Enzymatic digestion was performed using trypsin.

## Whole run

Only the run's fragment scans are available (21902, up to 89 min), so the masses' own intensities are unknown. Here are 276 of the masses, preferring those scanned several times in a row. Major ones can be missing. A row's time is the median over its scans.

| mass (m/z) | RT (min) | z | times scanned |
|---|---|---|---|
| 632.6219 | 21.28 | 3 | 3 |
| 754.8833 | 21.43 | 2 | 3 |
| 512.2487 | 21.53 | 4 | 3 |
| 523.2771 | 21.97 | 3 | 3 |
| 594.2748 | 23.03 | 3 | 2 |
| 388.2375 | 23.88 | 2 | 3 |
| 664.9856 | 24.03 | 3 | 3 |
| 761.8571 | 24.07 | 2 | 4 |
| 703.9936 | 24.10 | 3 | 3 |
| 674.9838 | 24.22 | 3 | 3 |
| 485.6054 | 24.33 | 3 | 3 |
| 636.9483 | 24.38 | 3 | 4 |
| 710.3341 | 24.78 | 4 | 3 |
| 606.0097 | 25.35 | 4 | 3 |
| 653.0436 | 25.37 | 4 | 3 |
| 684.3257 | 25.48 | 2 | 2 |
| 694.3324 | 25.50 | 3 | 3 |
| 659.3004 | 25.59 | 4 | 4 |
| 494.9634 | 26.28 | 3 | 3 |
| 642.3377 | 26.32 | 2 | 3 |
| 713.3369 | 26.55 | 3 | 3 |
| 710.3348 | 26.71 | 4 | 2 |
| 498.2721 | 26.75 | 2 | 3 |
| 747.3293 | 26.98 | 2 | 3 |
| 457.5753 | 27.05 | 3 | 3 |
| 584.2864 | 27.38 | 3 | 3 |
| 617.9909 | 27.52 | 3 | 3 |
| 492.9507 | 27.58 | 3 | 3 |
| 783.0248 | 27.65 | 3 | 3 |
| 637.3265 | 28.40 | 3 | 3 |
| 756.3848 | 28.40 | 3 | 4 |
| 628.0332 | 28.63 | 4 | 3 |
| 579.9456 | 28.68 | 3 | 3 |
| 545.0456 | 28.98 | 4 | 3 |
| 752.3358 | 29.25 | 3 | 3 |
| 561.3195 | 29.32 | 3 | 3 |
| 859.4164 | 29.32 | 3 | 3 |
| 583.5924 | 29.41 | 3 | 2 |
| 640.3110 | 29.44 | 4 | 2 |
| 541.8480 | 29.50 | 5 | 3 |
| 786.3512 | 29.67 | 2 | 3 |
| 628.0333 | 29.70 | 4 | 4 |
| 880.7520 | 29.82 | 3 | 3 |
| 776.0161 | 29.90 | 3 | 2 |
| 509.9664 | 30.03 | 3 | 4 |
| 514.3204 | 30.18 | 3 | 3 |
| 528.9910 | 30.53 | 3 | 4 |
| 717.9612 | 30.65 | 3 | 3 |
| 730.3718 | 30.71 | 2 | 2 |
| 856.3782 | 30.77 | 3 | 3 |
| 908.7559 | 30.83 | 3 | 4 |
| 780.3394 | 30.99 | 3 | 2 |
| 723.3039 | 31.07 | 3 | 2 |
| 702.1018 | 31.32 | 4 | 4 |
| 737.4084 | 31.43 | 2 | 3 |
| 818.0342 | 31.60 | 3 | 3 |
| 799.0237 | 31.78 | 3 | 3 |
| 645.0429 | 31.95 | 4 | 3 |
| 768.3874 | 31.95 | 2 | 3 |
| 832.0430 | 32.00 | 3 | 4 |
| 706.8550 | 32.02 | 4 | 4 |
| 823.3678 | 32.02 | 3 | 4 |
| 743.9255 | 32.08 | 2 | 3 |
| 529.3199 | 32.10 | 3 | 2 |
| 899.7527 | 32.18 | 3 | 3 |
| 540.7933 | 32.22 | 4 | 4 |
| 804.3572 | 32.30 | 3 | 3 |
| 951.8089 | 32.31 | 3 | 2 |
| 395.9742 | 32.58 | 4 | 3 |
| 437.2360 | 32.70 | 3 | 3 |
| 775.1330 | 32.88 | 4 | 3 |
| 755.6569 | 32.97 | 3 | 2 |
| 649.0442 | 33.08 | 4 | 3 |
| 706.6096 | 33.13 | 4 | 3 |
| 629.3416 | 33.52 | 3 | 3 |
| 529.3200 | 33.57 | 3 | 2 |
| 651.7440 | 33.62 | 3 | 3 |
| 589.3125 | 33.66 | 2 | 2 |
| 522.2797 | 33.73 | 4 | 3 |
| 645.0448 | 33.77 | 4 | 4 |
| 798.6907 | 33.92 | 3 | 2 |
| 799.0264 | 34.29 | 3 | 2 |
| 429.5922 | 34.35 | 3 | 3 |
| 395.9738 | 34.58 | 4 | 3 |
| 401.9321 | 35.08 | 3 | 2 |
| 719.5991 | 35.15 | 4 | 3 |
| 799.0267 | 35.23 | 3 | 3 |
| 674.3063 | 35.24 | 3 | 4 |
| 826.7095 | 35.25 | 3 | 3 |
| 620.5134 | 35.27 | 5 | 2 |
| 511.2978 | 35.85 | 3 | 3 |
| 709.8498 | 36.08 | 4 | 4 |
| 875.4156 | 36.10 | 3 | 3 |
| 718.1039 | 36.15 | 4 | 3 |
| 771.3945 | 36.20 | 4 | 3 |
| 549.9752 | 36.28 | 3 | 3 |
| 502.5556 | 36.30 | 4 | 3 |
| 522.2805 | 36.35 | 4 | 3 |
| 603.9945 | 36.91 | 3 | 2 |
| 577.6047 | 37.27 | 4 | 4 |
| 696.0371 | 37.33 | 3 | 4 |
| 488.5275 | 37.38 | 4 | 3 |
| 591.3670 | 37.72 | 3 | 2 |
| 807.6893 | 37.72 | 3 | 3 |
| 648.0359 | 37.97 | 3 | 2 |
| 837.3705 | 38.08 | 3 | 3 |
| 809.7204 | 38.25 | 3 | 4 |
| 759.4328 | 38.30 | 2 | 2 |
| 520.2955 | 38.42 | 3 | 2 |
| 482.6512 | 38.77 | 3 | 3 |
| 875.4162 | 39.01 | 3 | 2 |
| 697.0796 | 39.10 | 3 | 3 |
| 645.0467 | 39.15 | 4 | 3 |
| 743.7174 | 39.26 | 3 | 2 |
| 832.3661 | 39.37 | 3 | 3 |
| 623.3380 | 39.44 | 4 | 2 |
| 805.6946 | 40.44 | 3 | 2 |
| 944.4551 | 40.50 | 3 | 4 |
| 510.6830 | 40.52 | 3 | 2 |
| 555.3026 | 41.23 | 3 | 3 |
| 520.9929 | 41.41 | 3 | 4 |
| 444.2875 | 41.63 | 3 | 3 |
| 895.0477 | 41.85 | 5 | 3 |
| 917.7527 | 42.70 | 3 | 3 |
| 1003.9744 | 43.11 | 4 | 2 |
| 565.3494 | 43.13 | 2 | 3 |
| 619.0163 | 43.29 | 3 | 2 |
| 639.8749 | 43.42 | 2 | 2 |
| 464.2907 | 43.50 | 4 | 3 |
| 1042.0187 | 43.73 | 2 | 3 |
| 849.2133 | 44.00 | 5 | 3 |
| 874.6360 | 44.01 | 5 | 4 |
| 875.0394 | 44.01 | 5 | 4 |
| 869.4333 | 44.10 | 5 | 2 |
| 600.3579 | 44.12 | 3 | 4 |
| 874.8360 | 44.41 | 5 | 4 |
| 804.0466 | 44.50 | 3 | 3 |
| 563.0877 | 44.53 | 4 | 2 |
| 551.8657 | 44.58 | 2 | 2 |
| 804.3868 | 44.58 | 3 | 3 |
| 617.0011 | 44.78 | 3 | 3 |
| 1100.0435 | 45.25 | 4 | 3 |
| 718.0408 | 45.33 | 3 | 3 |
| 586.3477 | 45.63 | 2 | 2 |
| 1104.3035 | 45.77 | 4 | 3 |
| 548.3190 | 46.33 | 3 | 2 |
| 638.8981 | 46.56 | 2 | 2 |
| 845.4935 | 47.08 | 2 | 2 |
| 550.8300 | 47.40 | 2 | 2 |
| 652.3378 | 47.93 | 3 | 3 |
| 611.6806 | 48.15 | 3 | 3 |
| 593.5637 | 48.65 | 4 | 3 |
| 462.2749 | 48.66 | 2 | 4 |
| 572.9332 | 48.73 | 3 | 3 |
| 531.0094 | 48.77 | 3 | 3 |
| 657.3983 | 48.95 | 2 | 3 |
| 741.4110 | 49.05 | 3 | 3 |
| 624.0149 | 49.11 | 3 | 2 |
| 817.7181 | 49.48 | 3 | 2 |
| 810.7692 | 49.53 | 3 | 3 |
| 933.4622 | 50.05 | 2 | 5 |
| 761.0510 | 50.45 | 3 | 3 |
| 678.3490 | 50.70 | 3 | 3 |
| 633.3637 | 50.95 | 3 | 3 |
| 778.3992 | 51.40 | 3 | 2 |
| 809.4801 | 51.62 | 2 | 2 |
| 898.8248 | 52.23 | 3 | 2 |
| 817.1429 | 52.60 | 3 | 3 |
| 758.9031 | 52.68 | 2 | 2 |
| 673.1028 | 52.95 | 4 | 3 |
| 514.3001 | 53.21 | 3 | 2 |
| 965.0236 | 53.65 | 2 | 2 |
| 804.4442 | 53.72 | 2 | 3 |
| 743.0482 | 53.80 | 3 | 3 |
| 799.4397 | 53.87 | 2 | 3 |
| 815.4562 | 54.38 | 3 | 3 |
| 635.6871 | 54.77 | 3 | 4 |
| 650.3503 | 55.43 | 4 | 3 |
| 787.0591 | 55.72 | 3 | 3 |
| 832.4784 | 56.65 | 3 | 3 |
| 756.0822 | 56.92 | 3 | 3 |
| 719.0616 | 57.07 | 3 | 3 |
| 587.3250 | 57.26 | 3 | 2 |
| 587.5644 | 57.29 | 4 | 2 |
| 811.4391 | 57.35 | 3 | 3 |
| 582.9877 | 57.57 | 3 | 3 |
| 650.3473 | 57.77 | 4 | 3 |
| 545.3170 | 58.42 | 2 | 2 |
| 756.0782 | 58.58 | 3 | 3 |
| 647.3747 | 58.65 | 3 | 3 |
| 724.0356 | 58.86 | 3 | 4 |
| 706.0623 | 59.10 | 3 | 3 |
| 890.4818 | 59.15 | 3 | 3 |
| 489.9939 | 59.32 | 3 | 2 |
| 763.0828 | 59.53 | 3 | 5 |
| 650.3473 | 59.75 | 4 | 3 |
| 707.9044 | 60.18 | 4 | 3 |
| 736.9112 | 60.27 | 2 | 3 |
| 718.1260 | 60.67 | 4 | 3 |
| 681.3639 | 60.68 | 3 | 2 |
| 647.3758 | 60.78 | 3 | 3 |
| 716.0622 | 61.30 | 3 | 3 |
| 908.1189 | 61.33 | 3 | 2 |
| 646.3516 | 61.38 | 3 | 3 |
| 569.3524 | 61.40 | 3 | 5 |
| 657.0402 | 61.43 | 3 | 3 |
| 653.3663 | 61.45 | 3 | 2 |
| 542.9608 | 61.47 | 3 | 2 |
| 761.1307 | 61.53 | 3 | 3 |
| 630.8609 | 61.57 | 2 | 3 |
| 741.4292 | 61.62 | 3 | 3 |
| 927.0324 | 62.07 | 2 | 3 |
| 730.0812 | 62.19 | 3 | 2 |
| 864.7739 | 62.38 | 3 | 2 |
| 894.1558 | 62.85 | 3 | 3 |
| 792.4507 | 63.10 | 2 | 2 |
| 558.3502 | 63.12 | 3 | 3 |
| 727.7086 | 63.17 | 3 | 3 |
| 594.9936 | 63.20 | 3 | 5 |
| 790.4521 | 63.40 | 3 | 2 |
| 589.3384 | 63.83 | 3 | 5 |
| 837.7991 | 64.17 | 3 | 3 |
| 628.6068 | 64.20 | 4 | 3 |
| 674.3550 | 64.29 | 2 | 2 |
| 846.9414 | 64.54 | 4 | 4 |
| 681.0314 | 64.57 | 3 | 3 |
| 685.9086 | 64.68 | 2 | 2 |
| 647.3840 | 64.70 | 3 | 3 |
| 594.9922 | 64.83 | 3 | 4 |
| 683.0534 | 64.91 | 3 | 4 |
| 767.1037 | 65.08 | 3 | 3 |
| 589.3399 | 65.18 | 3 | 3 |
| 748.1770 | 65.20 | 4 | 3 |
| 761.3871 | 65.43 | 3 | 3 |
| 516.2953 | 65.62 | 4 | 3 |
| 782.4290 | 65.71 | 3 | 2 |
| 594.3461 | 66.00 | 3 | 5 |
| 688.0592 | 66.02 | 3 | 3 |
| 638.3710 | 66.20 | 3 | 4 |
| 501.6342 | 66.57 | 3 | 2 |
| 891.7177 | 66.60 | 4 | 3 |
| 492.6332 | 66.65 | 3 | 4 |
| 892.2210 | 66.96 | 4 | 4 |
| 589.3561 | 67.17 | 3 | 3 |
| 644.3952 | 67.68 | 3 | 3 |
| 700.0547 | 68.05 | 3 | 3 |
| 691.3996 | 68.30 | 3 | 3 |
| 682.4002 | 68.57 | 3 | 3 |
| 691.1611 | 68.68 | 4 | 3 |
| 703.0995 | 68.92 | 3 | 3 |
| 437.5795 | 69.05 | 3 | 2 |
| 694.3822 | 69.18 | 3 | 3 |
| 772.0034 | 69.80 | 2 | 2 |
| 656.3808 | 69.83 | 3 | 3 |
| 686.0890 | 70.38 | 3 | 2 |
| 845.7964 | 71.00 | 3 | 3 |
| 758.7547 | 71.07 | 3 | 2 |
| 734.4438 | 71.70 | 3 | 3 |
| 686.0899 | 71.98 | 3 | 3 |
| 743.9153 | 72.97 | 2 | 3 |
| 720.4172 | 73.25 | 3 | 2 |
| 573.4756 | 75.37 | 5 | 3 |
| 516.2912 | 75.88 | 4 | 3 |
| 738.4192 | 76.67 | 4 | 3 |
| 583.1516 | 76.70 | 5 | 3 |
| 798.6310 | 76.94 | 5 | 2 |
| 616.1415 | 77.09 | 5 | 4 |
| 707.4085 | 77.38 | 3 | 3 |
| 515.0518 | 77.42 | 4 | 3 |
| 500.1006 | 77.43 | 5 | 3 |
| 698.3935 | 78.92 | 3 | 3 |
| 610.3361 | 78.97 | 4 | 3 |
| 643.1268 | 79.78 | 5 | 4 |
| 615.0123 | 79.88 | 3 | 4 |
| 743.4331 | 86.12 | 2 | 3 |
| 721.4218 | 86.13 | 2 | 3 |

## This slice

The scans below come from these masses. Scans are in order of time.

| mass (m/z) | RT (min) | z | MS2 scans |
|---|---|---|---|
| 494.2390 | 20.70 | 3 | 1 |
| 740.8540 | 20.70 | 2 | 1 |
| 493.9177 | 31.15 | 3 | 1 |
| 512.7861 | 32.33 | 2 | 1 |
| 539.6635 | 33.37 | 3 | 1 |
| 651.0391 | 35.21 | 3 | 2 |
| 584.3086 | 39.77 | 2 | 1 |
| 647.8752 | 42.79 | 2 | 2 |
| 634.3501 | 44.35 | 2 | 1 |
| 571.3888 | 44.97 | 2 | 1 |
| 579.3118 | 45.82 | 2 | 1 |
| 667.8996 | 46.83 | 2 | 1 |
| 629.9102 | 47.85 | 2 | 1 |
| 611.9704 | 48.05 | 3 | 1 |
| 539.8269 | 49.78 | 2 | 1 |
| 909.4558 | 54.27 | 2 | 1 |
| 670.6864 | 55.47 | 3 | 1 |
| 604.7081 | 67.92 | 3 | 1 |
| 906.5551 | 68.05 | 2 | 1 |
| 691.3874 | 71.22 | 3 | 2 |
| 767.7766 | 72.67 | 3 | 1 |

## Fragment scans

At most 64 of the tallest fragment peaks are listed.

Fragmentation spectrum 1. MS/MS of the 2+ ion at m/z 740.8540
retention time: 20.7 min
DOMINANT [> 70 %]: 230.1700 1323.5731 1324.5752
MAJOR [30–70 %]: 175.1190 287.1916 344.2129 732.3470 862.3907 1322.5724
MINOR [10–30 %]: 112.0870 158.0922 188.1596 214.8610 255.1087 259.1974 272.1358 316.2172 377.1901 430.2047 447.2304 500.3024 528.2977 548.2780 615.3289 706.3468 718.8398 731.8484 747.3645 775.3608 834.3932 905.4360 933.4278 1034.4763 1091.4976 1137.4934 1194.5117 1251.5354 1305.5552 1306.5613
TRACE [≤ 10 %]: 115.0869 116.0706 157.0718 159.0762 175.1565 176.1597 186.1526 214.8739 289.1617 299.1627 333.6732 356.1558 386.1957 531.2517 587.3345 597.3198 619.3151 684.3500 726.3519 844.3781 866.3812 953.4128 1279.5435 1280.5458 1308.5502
Suggested sequence: (tmt)-GGPSSC(cam)SATGTNR
Certainty: near certain, 99%
Runners-up: nothing close
Explained peaks: y1 at 175.12, y2 at 289.16, y4 at 447.23, y5 at 548.28, y6 at 619.32, y7 at 706.35, y8 at 866.38, y9 at 953.41, y11 at 1137.49, y12 at 1194.51, b1 at 287.19, b2 at 344.21, b4 at 528.30, b5 at 615.33, b6 at 775.36, b7 at 862.39, b8 at 933.43, b9 at 1034.48, b10 at 1091.50, y1-NH3 at 158.09, y2-NH3 at 272.14, y4-NH3 at 430.20, y5-NH3 at 531.25, b5-H2O at 597.32, b7-H2O at 844.38, a1 at 259.20, a2 at 316.22, a4 at 500.30, a5 at 587.33, a6 at 747.36, a7 at 834.39, a8 at 905.44, prec-H2O^2 at 731.85, prec-NH3^2 at 732.35, SA internal at 159.08, R-NH3 immonium at 112.09, cleaved tag at 230.17

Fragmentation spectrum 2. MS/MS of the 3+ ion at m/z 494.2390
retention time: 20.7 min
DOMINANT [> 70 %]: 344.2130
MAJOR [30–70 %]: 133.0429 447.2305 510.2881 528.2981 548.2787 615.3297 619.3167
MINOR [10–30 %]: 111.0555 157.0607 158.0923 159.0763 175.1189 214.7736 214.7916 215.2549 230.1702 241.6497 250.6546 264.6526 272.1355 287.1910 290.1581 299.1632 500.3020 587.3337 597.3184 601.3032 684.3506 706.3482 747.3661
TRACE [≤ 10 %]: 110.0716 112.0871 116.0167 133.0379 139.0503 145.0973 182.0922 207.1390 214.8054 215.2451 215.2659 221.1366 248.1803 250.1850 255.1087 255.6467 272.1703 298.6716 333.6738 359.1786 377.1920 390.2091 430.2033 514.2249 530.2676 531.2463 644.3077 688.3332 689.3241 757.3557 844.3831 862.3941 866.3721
Same neutral mass as scan 1, in a different charge state and at about the same time. Recurring here: scan 1's b5, b7, y1, y4, y5, y6, y7 and y8.
Suggested sequence: (tmt)-GGPSSC(cam)SATGTNR
Certainty: near certain, 99%
Runners-up: nothing close
Explained peaks: y1 at 175.12, y3 at 390.21, y4 at 447.23, y5 at 548.28, y6 at 619.32, y7 at 706.35, y8 at 866.37, b1 at 287.19, b2 at 344.21, b4 at 528.30, b5 at 615.33, b7 at 862.39, y1-NH3 at 158.09, y2-NH3 at 272.14, y4-NH3 at 430.20, y5-H2O at 530.27, y5-NH3 at 531.25, y6-H2O at 601.30, y7-H2O at 688.33, y7-NH3 at 689.32, b4-H2O at 510.29, b5-H2O at 597.32, b6-H2O at 757.36, b7-H2O at 844.38, a4 at 500.30, a5 at 587.33, SA internal at 159.08, R-NH3 immonium at 112.09, C(cam) immonium at 133.04, cleaved tag at 230.17

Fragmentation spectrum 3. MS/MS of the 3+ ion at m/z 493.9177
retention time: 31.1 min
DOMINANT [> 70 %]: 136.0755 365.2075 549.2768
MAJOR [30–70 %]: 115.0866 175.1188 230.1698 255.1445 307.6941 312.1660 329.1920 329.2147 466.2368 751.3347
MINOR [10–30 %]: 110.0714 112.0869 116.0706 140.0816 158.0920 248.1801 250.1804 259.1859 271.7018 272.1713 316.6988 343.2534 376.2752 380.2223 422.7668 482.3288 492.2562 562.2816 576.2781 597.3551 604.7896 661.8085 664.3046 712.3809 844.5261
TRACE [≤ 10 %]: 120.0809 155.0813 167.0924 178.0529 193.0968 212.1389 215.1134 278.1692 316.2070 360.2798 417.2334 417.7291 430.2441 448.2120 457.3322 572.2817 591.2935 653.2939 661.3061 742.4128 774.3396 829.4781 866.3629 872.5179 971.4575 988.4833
Suggested sequence: (tmt)-LRDDSDGYGPR
Certainty: near certain, 99%
Runners-up: nothing close
Explained peaks: y1 at 175.12, y2 at 272.17, y3 at 329.19, y4 at 492.26, y5 at 549.28, y6 at 664.30, y7 at 751.33, y8 at 866.36, b1 at 343.25, b2^2 at 250.18, b3^2 at 307.69, b4^2 at 365.21, b6^2 at 466.24, b7 at 988.48, b8^2 at 576.28, b9^2 at 604.79, y1-NH3 at 158.09, y2-NH3 at 255.14, y3-NH3 at 312.17, b2-NH3 at 482.33, b3-NH3 at 597.36, b4-NH3 at 712.38, b7-NH3 at 971.46, GP internal at 155.08, R-NH3 immonium at 112.09, Y immonium at 136.08, cleaved tag at 230.17

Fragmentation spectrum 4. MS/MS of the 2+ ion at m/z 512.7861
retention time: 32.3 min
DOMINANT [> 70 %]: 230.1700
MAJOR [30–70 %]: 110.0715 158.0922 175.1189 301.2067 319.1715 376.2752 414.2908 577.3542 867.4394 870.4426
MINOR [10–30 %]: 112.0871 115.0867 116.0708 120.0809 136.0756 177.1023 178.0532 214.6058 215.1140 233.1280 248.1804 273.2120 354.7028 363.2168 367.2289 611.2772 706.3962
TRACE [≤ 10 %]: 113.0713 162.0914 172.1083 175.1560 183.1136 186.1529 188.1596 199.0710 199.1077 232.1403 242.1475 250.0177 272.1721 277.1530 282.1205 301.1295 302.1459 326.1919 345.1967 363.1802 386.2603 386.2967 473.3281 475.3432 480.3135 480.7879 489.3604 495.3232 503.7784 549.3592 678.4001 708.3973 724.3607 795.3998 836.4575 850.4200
Suggested sequence: (tmt)-ALYESGR
Certainty: near certain, 99%
Runners-up: nothing close
Explained peaks: y1 at 175.12, y2 at 232.14, y3 at 319.17, y5 at 611.28, y6 at 724.36, b1 at 301.21, b2 at 414.29, b3 at 577.35, b4 at 706.40, y1-NH3 at 158.09, y2-NH3 at 215.11, y3-NH3 at 302.15, a1 at 273.21, a2 at 386.30, a3 at 549.36, a4 at 678.40, prec-H2O^2 at 503.78, R-NH3 immonium at 112.09, Y immonium at 136.08, cleaved tag at 230.17

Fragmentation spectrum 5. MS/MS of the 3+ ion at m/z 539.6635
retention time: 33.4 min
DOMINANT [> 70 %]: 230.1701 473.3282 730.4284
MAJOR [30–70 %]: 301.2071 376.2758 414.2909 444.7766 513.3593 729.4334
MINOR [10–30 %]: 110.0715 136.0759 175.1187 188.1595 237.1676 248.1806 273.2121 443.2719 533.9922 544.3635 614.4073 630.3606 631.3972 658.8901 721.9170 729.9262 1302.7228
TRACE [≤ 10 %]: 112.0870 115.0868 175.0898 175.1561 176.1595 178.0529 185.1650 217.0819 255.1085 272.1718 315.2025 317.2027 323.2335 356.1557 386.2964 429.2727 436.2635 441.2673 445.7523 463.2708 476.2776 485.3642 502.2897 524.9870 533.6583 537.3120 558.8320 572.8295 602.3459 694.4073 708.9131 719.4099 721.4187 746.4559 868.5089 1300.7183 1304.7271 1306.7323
Suggested sequence: (tmt)-ALVTDRTSAPK(tmt)
Certainty: near certain, 99%
Runners-up: nothing close
Explained peaks: y1 at 376.28, y2 at 473.33, y2^2 at 237.17, y3 at 544.36, y4 at 631.40, y6^2 at 444.78, y7^2 at 502.29, y9^2 at 602.35, y10^2 at 658.89, b1 at 301.21, b2 at 414.29, b3 at 513.36, b4 at 614.41, b5 at 729.43, b6^2 at 443.27, b8^2 at 537.31, b9^2 at 572.83, y6-NH3^2 at 436.26, b6-NH3 at 868.51, a1 at 273.21, a2 at 386.30, a3 at 485.36, prec-H2O^3 at 533.66, prec-NH3^3 at 533.99, TD internal at 217.08, R-NH3 immonium at 112.09, cleaved tag at 230.17

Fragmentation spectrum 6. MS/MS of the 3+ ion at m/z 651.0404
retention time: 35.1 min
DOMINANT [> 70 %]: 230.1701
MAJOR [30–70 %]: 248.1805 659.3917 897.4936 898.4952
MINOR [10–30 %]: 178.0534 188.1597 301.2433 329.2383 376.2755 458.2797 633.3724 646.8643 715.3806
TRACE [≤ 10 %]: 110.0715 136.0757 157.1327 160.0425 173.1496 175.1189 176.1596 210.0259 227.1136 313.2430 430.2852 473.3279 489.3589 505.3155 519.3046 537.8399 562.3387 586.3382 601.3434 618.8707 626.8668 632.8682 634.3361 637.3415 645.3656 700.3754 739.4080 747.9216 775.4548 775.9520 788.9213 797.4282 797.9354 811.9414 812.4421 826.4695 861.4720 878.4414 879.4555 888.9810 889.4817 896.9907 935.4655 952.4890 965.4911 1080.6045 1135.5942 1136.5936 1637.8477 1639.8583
Suggested sequence: (tmt)-VEQEYGK(tmt)PGEK(tmt)
Certainty: near certain, 99%
Runners-up: nothing close
Explained peaks: y1 at 376.28, y2 at 505.32, y3 at 562.34, y4 at 659.39, y7^2 at 618.87, y10^2 at 811.94, b1 at 329.24, b2 at 458.28, b3 at 586.34, b4 at 715.38, b5 at 878.44, b6 at 935.47, b7^2 at 646.86, a1 at 301.24, a2 at 430.29, prec-NH3^3 at 645.37, Y immonium at 136.08, cleaved tag at 230.17, y10^2+i at 812.44

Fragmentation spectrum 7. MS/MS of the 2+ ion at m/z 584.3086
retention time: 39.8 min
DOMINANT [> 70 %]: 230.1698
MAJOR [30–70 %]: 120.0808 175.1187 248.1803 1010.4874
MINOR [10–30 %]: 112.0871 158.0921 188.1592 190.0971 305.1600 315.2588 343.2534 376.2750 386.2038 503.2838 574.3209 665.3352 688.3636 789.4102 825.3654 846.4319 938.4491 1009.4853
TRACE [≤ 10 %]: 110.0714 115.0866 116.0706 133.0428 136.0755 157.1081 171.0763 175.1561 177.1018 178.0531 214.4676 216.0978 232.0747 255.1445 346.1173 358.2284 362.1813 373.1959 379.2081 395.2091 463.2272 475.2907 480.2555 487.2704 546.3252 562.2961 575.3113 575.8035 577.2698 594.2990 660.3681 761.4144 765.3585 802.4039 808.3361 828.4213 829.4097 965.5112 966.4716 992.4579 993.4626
Suggested sequence: (tmt)-LC(cam)ANTGFR
Certainty: near certain, 99%
Runners-up: nothing close
Explained peaks: y1 at 175.12, y3 at 379.21, y4 at 480.26, y5 at 594.30, y6 at 665.34, y7 at 825.37, b1 at 343.25, b2 at 503.28, b3 at 574.32, b4 at 688.36, b5 at 789.41, b6 at 846.43, y1-H2O at 157.11, y1-NH3 at 158.09, y2-NH3 at 305.16, y3-NH3 at 362.18, y4-NH3 at 463.23, y5-NH3 at 577.27, y7-NH3 at 808.34, b6-H2O at 828.42, b6-NH3 at 829.41, a1 at 315.26, a2 at 475.29, a3 at 546.33, a4 at 660.37, a5 at 761.41, NT internal at 216.10, C(cam)A internal at 232.07, C(cam)AN internal at 346.12, R-NH3 immonium at 112.09, F immonium at 120.08, C(cam) immonium at 133.04, cleaved tag at 230.17

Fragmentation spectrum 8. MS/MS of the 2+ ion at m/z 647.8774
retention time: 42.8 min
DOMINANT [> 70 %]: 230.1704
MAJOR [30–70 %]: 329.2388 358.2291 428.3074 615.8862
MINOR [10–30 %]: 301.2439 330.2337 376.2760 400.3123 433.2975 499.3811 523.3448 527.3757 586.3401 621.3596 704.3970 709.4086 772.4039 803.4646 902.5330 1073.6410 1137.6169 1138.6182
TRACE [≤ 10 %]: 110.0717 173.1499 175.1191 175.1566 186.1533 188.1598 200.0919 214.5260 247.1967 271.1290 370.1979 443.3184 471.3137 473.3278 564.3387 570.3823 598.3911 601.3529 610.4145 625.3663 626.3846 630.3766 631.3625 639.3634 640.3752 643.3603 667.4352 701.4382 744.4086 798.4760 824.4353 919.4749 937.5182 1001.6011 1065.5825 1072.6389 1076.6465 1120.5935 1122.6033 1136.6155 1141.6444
Suggested sequence: (tmt)-QIDGEFK(tmt)
Certainty: very likely, 90%
Runners-up: nothing close
Explained peaks: y1 at 376.28, y2 at 523.34, y4 at 709.41, y5 at 824.44, y6 at 937.52, b1 at 358.23, b2 at 471.31, b3 at 586.34, b4 at 643.36, b5 at 772.40, b6 at 919.47, a1 at 330.23, a2 at 443.32, a5 at 744.41, prec-NH3^2 at 639.36, cleaved tag at 230.17

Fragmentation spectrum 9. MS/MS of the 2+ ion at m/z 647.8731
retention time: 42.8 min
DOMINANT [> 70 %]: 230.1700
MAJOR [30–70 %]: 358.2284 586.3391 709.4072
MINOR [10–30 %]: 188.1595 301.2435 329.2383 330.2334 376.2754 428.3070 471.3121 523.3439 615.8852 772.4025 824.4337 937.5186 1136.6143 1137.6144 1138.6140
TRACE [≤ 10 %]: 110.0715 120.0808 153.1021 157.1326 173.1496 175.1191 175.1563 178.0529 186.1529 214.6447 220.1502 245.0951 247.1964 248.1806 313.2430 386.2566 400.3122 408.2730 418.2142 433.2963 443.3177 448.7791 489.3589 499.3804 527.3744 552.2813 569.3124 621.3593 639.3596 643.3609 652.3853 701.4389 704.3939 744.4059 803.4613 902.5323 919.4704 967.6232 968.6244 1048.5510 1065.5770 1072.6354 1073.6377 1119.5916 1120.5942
The same precursor as scan 8 and at about the same time. Shared peaks include that scan's b4, b5, b6, y1, y2, y4, y5 and y6.
Suggested sequence: (tmt)-QIDGEFK(tmt)
Certainty: near certain, 99%
Runners-up: nothing close
Explained peaks: y1 at 376.28, y2 at 523.34, y3 at 652.39, y4 at 709.41, y5 at 824.43, y6 at 937.52, b1 at 358.23, b2 at 471.31, b3 at 586.34, b4 at 643.36, b5 at 772.40, b6 at 919.47, b3-NH3 at 569.31, a1 at 330.23, a2 at 443.32, a5 at 744.41, prec-NH3^2 at 639.36, F immonium at 120.08, cleaved tag at 230.17

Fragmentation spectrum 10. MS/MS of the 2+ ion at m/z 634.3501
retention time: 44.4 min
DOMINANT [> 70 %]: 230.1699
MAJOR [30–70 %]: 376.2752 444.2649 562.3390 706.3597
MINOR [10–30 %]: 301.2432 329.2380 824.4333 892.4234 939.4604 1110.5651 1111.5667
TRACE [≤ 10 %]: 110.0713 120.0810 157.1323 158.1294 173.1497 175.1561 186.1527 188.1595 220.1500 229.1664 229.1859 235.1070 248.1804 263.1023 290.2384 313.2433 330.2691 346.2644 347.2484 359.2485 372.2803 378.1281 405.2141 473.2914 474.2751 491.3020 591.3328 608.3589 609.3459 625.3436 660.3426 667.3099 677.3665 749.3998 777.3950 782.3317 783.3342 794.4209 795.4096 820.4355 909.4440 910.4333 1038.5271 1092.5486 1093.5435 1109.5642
Suggested sequence: (tmt)-VDFDADK(tmt)
Certainty: near certain, 99%
Runners-up: nothing close
Explained peaks: y1 at 376.28, y2 at 491.30, y3 at 562.34, y4 at 677.37, y5 at 824.43, y6 at 939.46, b1 at 329.24, b2 at 444.26, b3 at 591.33, b4 at 706.36, b5 at 777.40, b6 at 892.42, y1-NH3 at 359.25, y2-H2O at 473.29, y2-NH3 at 474.28, y4-NH3 at 660.34, a1 at 301.24, a5 at 749.40, prec-H2O^2 at 625.34, DF-CO internal at 235.11, DF internal at 263.10, DFD internal at 378.13, F immonium at 120.08, cleaved tag at 230.17

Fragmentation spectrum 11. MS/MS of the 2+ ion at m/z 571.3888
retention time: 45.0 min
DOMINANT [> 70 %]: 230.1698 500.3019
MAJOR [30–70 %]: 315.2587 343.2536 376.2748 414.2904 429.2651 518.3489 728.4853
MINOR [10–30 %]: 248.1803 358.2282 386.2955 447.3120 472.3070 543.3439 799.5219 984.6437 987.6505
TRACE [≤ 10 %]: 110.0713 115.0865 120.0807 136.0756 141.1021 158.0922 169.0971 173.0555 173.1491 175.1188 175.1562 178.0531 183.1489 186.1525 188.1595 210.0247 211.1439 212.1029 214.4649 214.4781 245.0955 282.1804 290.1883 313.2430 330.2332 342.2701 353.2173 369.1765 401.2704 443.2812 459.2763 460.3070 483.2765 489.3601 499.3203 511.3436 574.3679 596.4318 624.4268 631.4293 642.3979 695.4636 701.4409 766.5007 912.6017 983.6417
Suggested sequence: (tmt)-LAPIAAK(tmt)
Certainty: near certain, 99%
Runners-up: nothing close
Explained peaks: y1 at 376.27, y2 at 447.31, y3 at 518.35, y4 at 631.43, y5 at 728.49, y6 at 799.52, b1 at 343.25, b2 at 414.29, b3 at 511.34, b4 at 624.43, b5 at 695.46, b6 at 766.50, a1 at 315.26, a2 at 386.30, a4 at 596.43, AP-CO internal at 141.10, AP internal at 169.10, PI-CO internal at 183.15, PI internal at 211.14, API internal at 282.18, APIA internal at 353.22, cleaved tag at 230.17

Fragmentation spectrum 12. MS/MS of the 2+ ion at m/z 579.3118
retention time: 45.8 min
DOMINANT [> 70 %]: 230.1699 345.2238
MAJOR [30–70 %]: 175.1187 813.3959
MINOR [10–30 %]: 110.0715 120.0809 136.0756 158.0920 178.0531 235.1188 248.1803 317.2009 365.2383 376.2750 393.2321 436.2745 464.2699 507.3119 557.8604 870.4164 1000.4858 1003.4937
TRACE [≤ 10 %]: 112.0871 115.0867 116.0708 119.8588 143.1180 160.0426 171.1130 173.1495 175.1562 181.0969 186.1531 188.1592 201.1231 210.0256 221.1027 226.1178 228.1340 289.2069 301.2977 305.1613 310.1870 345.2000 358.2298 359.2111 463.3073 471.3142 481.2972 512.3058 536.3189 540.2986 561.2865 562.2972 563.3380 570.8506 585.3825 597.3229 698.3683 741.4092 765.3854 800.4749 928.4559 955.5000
Suggested sequence: (tmt)-YFGTDGIR
Certainty: near certain, 99%
Runners-up: nothing close
Explained peaks: y1 at 175.12, y3 at 345.22, y7 at 765.39, b1 at 393.23, b2 at 540.30, b3 at 597.32, b4 at 698.37, b5 at 813.40, b6 at 870.42, y1-NH3 at 158.09, a1 at 365.24, a2 at 512.31, R-NH3 immonium at 112.09, F immonium at 120.08, Y immonium at 136.08, cleaved tag at 230.17

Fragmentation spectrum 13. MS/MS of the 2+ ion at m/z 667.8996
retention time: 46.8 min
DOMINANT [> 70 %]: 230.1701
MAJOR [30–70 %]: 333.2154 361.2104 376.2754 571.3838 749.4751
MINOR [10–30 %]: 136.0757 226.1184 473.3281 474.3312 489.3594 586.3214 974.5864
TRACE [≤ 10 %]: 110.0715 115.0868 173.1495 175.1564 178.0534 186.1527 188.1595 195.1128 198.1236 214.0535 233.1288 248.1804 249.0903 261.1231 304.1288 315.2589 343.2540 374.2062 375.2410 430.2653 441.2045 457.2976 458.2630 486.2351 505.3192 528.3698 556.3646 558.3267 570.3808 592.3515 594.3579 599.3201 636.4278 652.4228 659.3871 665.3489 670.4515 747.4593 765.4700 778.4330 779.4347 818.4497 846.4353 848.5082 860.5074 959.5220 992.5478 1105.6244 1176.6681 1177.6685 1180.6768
Suggested sequence: (tmt)-MPQPYIK(tmt)
Certainty: near certain, 99%
Runners-up: nothing close
Explained peaks: y1 at 376.28, y2 at 489.36, y3 at 652.42, y4 at 749.48, y4^2 at 375.24, y6 at 974.59, b1 at 361.21, b2 at 458.26, b3 at 586.32, b5 at 846.44, b6 at 959.52, y5-NH3 at 860.51, a1 at 333.22, a2 at 430.27, a3 at 558.33, prec-NH3^2 at 659.39, PQ-CO internal at 198.12, PQ internal at 226.12, PY-CO internal at 233.13, PY internal at 261.12, PYI internal at 374.21, PQPY internal at 486.24, PQPYI internal at 599.32, Y immonium at 136.08, cleaved tag at 230.17

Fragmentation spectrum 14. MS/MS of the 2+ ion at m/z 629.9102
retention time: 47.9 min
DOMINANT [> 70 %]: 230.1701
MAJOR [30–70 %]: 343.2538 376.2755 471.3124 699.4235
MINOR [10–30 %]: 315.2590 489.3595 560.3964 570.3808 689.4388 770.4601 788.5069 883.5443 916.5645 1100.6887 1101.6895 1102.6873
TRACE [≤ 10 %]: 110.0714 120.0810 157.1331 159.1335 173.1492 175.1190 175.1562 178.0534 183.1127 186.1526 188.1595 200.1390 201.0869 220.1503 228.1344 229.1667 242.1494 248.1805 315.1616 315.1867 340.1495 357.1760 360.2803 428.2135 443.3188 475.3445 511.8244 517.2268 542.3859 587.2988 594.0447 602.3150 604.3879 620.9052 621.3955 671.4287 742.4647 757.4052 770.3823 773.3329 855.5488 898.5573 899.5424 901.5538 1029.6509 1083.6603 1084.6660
Suggested sequence: (tmt)-LQVEAIK(tmt)
Certainty: near certain, 99%
Runners-up: nothing close
Explained peaks: y1 at 376.28, y2 at 489.36, y3 at 560.40, y4 at 689.44, y5 at 788.51, y6 at 916.56, b1 at 343.25, b2 at 471.31, b3 at 570.38, b4 at 699.42, b5 at 770.46, b6 at 883.54, y4-H2O at 671.43, y6-H2O at 898.56, y6-NH3 at 899.54, a1 at 315.26, a2 at 443.32, a3 at 542.39, a5 at 742.46, a6 at 855.55, prec-H2O^2 at 620.91, prec-NH3^2 at 621.40, QV-CO internal at 200.14, EA internal at 201.09, QV internal at 228.13, QVE internal at 357.18, QVEA internal at 428.21, cleaved tag at 230.17

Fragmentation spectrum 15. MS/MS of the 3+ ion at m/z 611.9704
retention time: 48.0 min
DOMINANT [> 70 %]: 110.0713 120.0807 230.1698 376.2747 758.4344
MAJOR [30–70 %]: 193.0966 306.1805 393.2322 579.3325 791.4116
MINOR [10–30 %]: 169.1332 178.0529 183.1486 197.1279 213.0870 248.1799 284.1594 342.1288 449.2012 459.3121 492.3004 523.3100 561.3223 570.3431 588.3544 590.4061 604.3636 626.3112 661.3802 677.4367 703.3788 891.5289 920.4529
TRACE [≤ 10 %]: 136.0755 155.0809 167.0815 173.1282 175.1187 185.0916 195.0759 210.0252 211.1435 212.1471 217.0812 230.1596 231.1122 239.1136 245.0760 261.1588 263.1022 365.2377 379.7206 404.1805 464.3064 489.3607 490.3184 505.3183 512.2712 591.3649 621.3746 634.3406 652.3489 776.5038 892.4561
Suggested sequence: (tmt)-YVSPDEFDEM(ox)K(tmt)
Certainty: near certain, 99%
Runners-up: nothing close
Explained peaks: y1 at 376.27, y2 at 523.31, y3 at 652.35, b1 at 393.23, b2 at 492.30, b3 at 579.33, b5 at 791.41, b6 at 920.45, y2-CH4SO at 459.31, y3-CH4SO at 588.35, y3-H2O at 634.34, y4-CH4SO at 703.38, b3-H2O at 561.32, a1 at 365.24, a2 at 464.31, a6 at 892.46, VSP internal at 284.16, PDE internal at 342.13, F immonium at 120.08, Y immonium at 136.08, cleaved tag at 230.17

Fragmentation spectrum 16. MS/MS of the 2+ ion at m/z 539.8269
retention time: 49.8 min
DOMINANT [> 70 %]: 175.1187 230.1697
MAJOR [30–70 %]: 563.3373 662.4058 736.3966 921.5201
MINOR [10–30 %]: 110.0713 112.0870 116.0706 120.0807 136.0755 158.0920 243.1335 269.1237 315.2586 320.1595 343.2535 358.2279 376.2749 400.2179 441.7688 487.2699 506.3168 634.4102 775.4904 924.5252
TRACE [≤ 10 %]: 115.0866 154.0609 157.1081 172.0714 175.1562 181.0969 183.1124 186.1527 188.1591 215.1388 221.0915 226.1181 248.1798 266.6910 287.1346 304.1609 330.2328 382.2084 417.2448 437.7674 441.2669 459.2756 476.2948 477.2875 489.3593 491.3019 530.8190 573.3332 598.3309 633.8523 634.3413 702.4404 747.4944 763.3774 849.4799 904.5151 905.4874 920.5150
Suggested sequence: (tmt)-IYGVLER
Certainty: near certain, 99%
Runners-up: nothing close
Explained peaks: y1 at 175.12, y2 at 304.16, y3 at 417.24, y5 at 573.33, y6 at 736.40, b1 at 343.25, b2 at 506.32, b3 at 563.34, b4 at 662.41, b5 at 775.49, y1-H2O at 157.11, y1-NH3 at 158.09, y2-NH3 at 287.13, y3-NH3 at 400.22, a1 at 315.26, a4 at 634.41, a5 at 747.49, prec-H2O^2 at 530.82, LE-CO internal at 215.14, YG internal at 221.09, LE internal at 243.13, YGV internal at 320.16, R-NH3 immonium at 112.09, Y immonium at 136.08, cleaved tag at 230.17

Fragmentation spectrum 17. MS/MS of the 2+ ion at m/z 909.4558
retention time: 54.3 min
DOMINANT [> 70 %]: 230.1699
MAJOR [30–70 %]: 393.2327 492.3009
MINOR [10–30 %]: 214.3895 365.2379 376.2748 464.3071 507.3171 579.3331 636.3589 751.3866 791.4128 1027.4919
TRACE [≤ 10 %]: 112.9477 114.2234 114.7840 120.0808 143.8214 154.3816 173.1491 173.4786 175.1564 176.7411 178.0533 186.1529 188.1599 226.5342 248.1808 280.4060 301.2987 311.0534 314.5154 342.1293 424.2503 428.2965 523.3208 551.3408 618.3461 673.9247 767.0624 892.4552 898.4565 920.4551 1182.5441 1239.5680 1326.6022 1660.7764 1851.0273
Compared with scan 15, the neutral mass is about 15.99 Da lighter. The peaks in common include that scan's b1, b2, b3, b5, b6 and y1. Moved by the same mass: that scan's y2 to 507.32, y3 to 636.36.
Suggested sequence: (tmt)-YVSPDEFDEMK(tmt)
Certainty: near certain, 99%
Runners-up: nothing close
Explained peaks: y1 at 376.27, y2 at 507.32, y3 at 636.36, y4 at 751.39, y5 at 898.46, y6 at 1027.49, y8 at 1239.57, y9 at 1326.60, b1 at 393.23, b2 at 492.30, b3 at 579.33, b5 at 791.41, b6 at 920.46, b8 at 1182.54, y3-H2O at 618.35, a1 at 365.24, a2 at 464.31, a3 at 551.34, a6 at 892.46, PDE internal at 342.13, F immonium at 120.08, cleaved tag at 230.17

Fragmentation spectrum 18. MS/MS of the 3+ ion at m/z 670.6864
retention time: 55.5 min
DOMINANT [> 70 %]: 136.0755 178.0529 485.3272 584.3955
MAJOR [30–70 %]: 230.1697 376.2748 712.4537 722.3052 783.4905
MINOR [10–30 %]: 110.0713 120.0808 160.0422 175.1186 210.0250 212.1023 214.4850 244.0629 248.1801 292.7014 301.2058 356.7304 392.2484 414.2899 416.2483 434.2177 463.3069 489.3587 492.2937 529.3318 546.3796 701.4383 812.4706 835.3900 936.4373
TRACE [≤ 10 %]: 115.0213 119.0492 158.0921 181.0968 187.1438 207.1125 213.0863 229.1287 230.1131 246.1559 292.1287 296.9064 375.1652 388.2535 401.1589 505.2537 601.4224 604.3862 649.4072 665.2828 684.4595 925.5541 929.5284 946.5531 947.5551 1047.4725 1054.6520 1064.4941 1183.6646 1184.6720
Suggested sequence: (tmt)-AIAVQAYQTLGC(cam)AGMAR
Certainty: near certain, 99%
Runners-up: nothing close
Explained peaks: y1 at 175.12, y2 at 246.16, y4 at 434.22, y5 at 505.25, y6 at 665.28, y7 at 722.31, y8 at 835.39, y9 at 936.44, y10 at 1064.49, b1 at 301.21, b2 at 414.29, b3 at 485.33, b4 at 584.40, b5 at 712.45, b6 at 783.49, b7 at 946.55, y1-NH3 at 158.09, y2-NH3 at 229.13, y10-NH3 at 1047.47, b7-NH3 at 929.53, a5 at 684.46, QT-H2O internal at 212.10, QT internal at 230.11, YQ internal at 292.13, Y immonium at 136.08, cleaved tag at 230.17, b7+i at 947.56

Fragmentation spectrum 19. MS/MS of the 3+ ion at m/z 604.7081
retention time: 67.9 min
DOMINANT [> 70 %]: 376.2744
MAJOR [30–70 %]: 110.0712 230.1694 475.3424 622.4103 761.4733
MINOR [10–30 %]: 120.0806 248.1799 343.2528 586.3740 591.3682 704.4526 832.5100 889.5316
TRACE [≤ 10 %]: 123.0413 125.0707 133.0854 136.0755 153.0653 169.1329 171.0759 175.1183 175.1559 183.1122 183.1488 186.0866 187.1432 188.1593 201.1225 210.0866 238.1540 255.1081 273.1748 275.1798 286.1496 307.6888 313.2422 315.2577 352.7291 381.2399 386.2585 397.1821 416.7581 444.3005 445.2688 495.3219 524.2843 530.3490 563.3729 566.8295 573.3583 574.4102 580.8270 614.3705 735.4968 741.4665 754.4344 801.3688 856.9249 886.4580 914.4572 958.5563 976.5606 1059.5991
Suggested sequence: (tmt)-ITFIGAGSTIFVK(tmt)
Certainty: near certain, 99%
Runners-up: nothing close
Explained peaks: y1 at 376.27, y2 at 475.34, y3 at 622.41, y4 at 735.50, b1 at 343.25, b2 at 444.30, b3 at 591.37, b4 at 704.45, b5 at 761.47, b6 at 832.51, b7 at 889.53, b8 at 976.56, b3-H2O at 573.36, b8-H2O at 958.56, b9-H2O at 1059.60, a1 at 315.26, a3 at 563.37, GAG internal at 186.09, F immonium at 120.08, cleaved tag at 230.17

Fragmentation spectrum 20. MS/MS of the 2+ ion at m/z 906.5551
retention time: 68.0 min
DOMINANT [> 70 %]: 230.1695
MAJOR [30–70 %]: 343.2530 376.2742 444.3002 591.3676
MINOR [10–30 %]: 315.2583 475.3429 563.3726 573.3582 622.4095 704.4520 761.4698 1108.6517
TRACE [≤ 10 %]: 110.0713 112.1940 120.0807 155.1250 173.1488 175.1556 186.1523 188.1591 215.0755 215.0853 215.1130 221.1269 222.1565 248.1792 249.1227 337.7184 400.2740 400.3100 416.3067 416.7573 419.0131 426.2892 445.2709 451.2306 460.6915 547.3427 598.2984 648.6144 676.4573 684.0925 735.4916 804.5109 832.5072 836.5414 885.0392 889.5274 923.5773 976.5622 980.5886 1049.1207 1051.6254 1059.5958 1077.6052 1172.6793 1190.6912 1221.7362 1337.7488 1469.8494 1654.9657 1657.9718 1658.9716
Same neutral mass as scan 19, in a different charge state and at about the same time. Shared peaks include that scan's b5, b6, b7, b8, y1, y2, y3 and y4.
Suggested sequence: (tmt)-ITFIGAGSTIFVK(tmt)
Certainty: near certain, 99%
Runners-up: nothing close
Explained peaks: y1 at 376.27, y2 at 475.34, y3 at 622.41, y4 at 735.49, y5 at 836.54, y6 at 923.58, y7 at 980.59, y8 at 1051.63, y9 at 1108.65, y10 at 1221.74, y12 at 1469.85, b1 at 343.25, b2 at 444.30, b3 at 591.37, b4 at 704.45, b5 at 761.47, b6 at 832.51, b7 at 889.53, b8 at 976.56, b9 at 1077.61, b10 at 1190.69, b11 at 1337.75, b2-H2O at 426.29, b3-H2O at 573.36, b9-H2O at 1059.60, b10-H2O at 1172.68, a1 at 315.26, a2 at 416.31, a3 at 563.37, a4 at 676.46, a6 at 804.51, TF-CO internal at 221.13, TF internal at 249.12, F immonium at 120.08, cleaved tag at 230.17

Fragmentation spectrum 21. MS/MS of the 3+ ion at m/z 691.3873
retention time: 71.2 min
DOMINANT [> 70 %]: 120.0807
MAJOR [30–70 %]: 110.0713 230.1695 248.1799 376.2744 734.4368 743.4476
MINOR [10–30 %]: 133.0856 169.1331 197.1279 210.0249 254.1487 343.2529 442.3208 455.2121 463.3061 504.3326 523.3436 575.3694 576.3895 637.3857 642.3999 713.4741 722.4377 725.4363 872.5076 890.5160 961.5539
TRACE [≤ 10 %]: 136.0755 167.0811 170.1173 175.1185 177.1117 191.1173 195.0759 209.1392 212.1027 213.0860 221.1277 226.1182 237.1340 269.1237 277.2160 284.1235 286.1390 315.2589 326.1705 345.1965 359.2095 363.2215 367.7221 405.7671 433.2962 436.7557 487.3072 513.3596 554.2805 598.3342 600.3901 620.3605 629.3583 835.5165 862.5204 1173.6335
Suggested sequence: GDLGVEIPVEEVIFAQK(tmt)
Certainty: very likely, 90%
Runners-up: nothing close
Explained peaks: y1 at 376.27, y2 at 504.33, y3 at 575.37, y4 at 722.44, y5 at 835.52, b3 at 286.14, y2-NH3 at 487.31, PVE internal at 326.17, PVEE internal at 455.21, PVEEV internal at 554.28, F immonium at 120.08, cleaved tag at 230.17

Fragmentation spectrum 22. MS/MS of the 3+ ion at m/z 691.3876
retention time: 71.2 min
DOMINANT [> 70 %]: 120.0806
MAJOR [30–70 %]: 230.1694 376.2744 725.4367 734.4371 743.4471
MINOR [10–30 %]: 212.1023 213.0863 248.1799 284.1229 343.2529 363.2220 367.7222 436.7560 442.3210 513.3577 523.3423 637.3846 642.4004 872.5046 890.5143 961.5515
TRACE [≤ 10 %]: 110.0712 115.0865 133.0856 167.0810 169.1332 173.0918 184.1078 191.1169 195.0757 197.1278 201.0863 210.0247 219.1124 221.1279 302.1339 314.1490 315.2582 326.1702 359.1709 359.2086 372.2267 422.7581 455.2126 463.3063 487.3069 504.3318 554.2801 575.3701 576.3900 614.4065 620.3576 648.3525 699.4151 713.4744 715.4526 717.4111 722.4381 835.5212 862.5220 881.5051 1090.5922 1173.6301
Same precursor as scan 21 and at about the same time. Recurring here: scan 21's y1, y2, y3, y4 and y5.
Suggested sequence: GDLGVEIPVEEVIFAQK(tmt)
Certainty: likely, 65%
Runners-up: (tmt)-EEK(tmt)M(ox)EDIFAQK(tmt) isolated at M+1, long shot, 10%
Different peptides fit this precursor.
Explained peaks, assuming the first: y1 at 376.27, y2 at 504.33, y3 at 575.37, y4 at 722.44, y5 at 835.52, y2-NH3 at 487.31, PVE internal at 326.17, PVEE internal at 455.21, PVEEV internal at 554.28, F immonium at 120.08, cleaved tag at 230.17

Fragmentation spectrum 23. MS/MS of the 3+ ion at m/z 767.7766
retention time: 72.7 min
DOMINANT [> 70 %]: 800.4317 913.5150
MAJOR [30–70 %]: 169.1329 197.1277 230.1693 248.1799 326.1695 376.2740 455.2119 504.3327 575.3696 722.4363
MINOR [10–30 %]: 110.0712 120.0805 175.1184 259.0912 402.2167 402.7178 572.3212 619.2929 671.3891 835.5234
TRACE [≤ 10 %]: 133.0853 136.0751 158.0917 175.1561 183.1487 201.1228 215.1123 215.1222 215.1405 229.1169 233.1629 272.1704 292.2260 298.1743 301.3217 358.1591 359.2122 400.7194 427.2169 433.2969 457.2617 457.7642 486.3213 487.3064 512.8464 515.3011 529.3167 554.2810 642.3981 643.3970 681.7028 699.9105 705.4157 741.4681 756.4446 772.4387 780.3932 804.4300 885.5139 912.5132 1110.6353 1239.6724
Relative to scan 21, this peptide measures about 229.17 Da heavier. Recurring here: scan 21's y1, y2, y3, y4 and y5. Moved by the same mass: scan 21's b3 to 515.30.
Suggested sequence: (tmt)-GDLGVEIPVEEVIFAQK(tmt)
Certainty: near certain, 99%
Runners-up: nothing close
Explained peaks: y1 at 376.27, y2 at 504.33, y3 at 575.37, y4 at 722.44, y5 at 835.52, b2 at 402.22, b3 at 515.30, b4 at 572.32, b5 at 671.39, b6 at 800.43, b7 at 913.52, y2-H2O at 486.32, y4-NH3 at 705.42, a3 at 487.31, a5 at 643.40, a6 at 772.44, PV-CO internal at 169.13, PV internal at 197.13, DL-CO internal at 201.12, DL internal at 229.12, EE internal at 259.09, PVE internal at 326.17, VEE internal at 358.16, PVEE internal at 455.21, PVEEV internal at 554.28, F immonium at 120.08, cleaved tag at 230.17

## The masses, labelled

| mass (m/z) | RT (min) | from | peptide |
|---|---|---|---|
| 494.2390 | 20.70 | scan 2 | (tmt)-GGPSSC(cam)SATGTNR |
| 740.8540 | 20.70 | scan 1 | (tmt)-GGPSSC(cam)SATGTNR |
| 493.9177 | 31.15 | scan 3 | (tmt)-LRDDSDGYGPR |
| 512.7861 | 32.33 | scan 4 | (tmt)-ALYESGR |
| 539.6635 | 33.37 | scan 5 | (tmt)-ALVTDRTSAPK(tmt) |
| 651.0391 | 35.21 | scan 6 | (tmt)-VEQEYGK(tmt)PGEK(tmt) |
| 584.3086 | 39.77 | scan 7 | (tmt)-LC(cam)ANTGFR |
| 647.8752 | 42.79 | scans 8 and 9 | (tmt)-QIDGEFK(tmt) |
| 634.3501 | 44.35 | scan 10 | (tmt)-VDFDADK(tmt) |
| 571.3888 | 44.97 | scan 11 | (tmt)-LAPIAAK(tmt) |
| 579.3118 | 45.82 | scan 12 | (tmt)-YFGTDGIR |
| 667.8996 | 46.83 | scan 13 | (tmt)-MPQPYIK(tmt) |
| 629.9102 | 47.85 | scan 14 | (tmt)-LQVEAIK(tmt) |
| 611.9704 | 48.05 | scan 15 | (tmt)-YVSPDEFDEM(ox)K(tmt) |
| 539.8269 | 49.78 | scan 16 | (tmt)-IYGVLER |
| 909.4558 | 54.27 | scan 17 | (tmt)-YVSPDEFDEMK(tmt) |
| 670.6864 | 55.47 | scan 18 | (tmt)-AIAVQAYQTLGC(cam)AGMAR |
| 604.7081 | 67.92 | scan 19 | (tmt)-ITFIGAGSTIFVK(tmt) |
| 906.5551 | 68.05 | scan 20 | (tmt)-ITFIGAGSTIFVK(tmt) |
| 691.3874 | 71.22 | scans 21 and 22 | GDLGVEIPVEEVIFAQK(tmt) |
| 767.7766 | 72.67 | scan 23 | (tmt)-GDLGVEIPVEEVIFAQK(tmt) |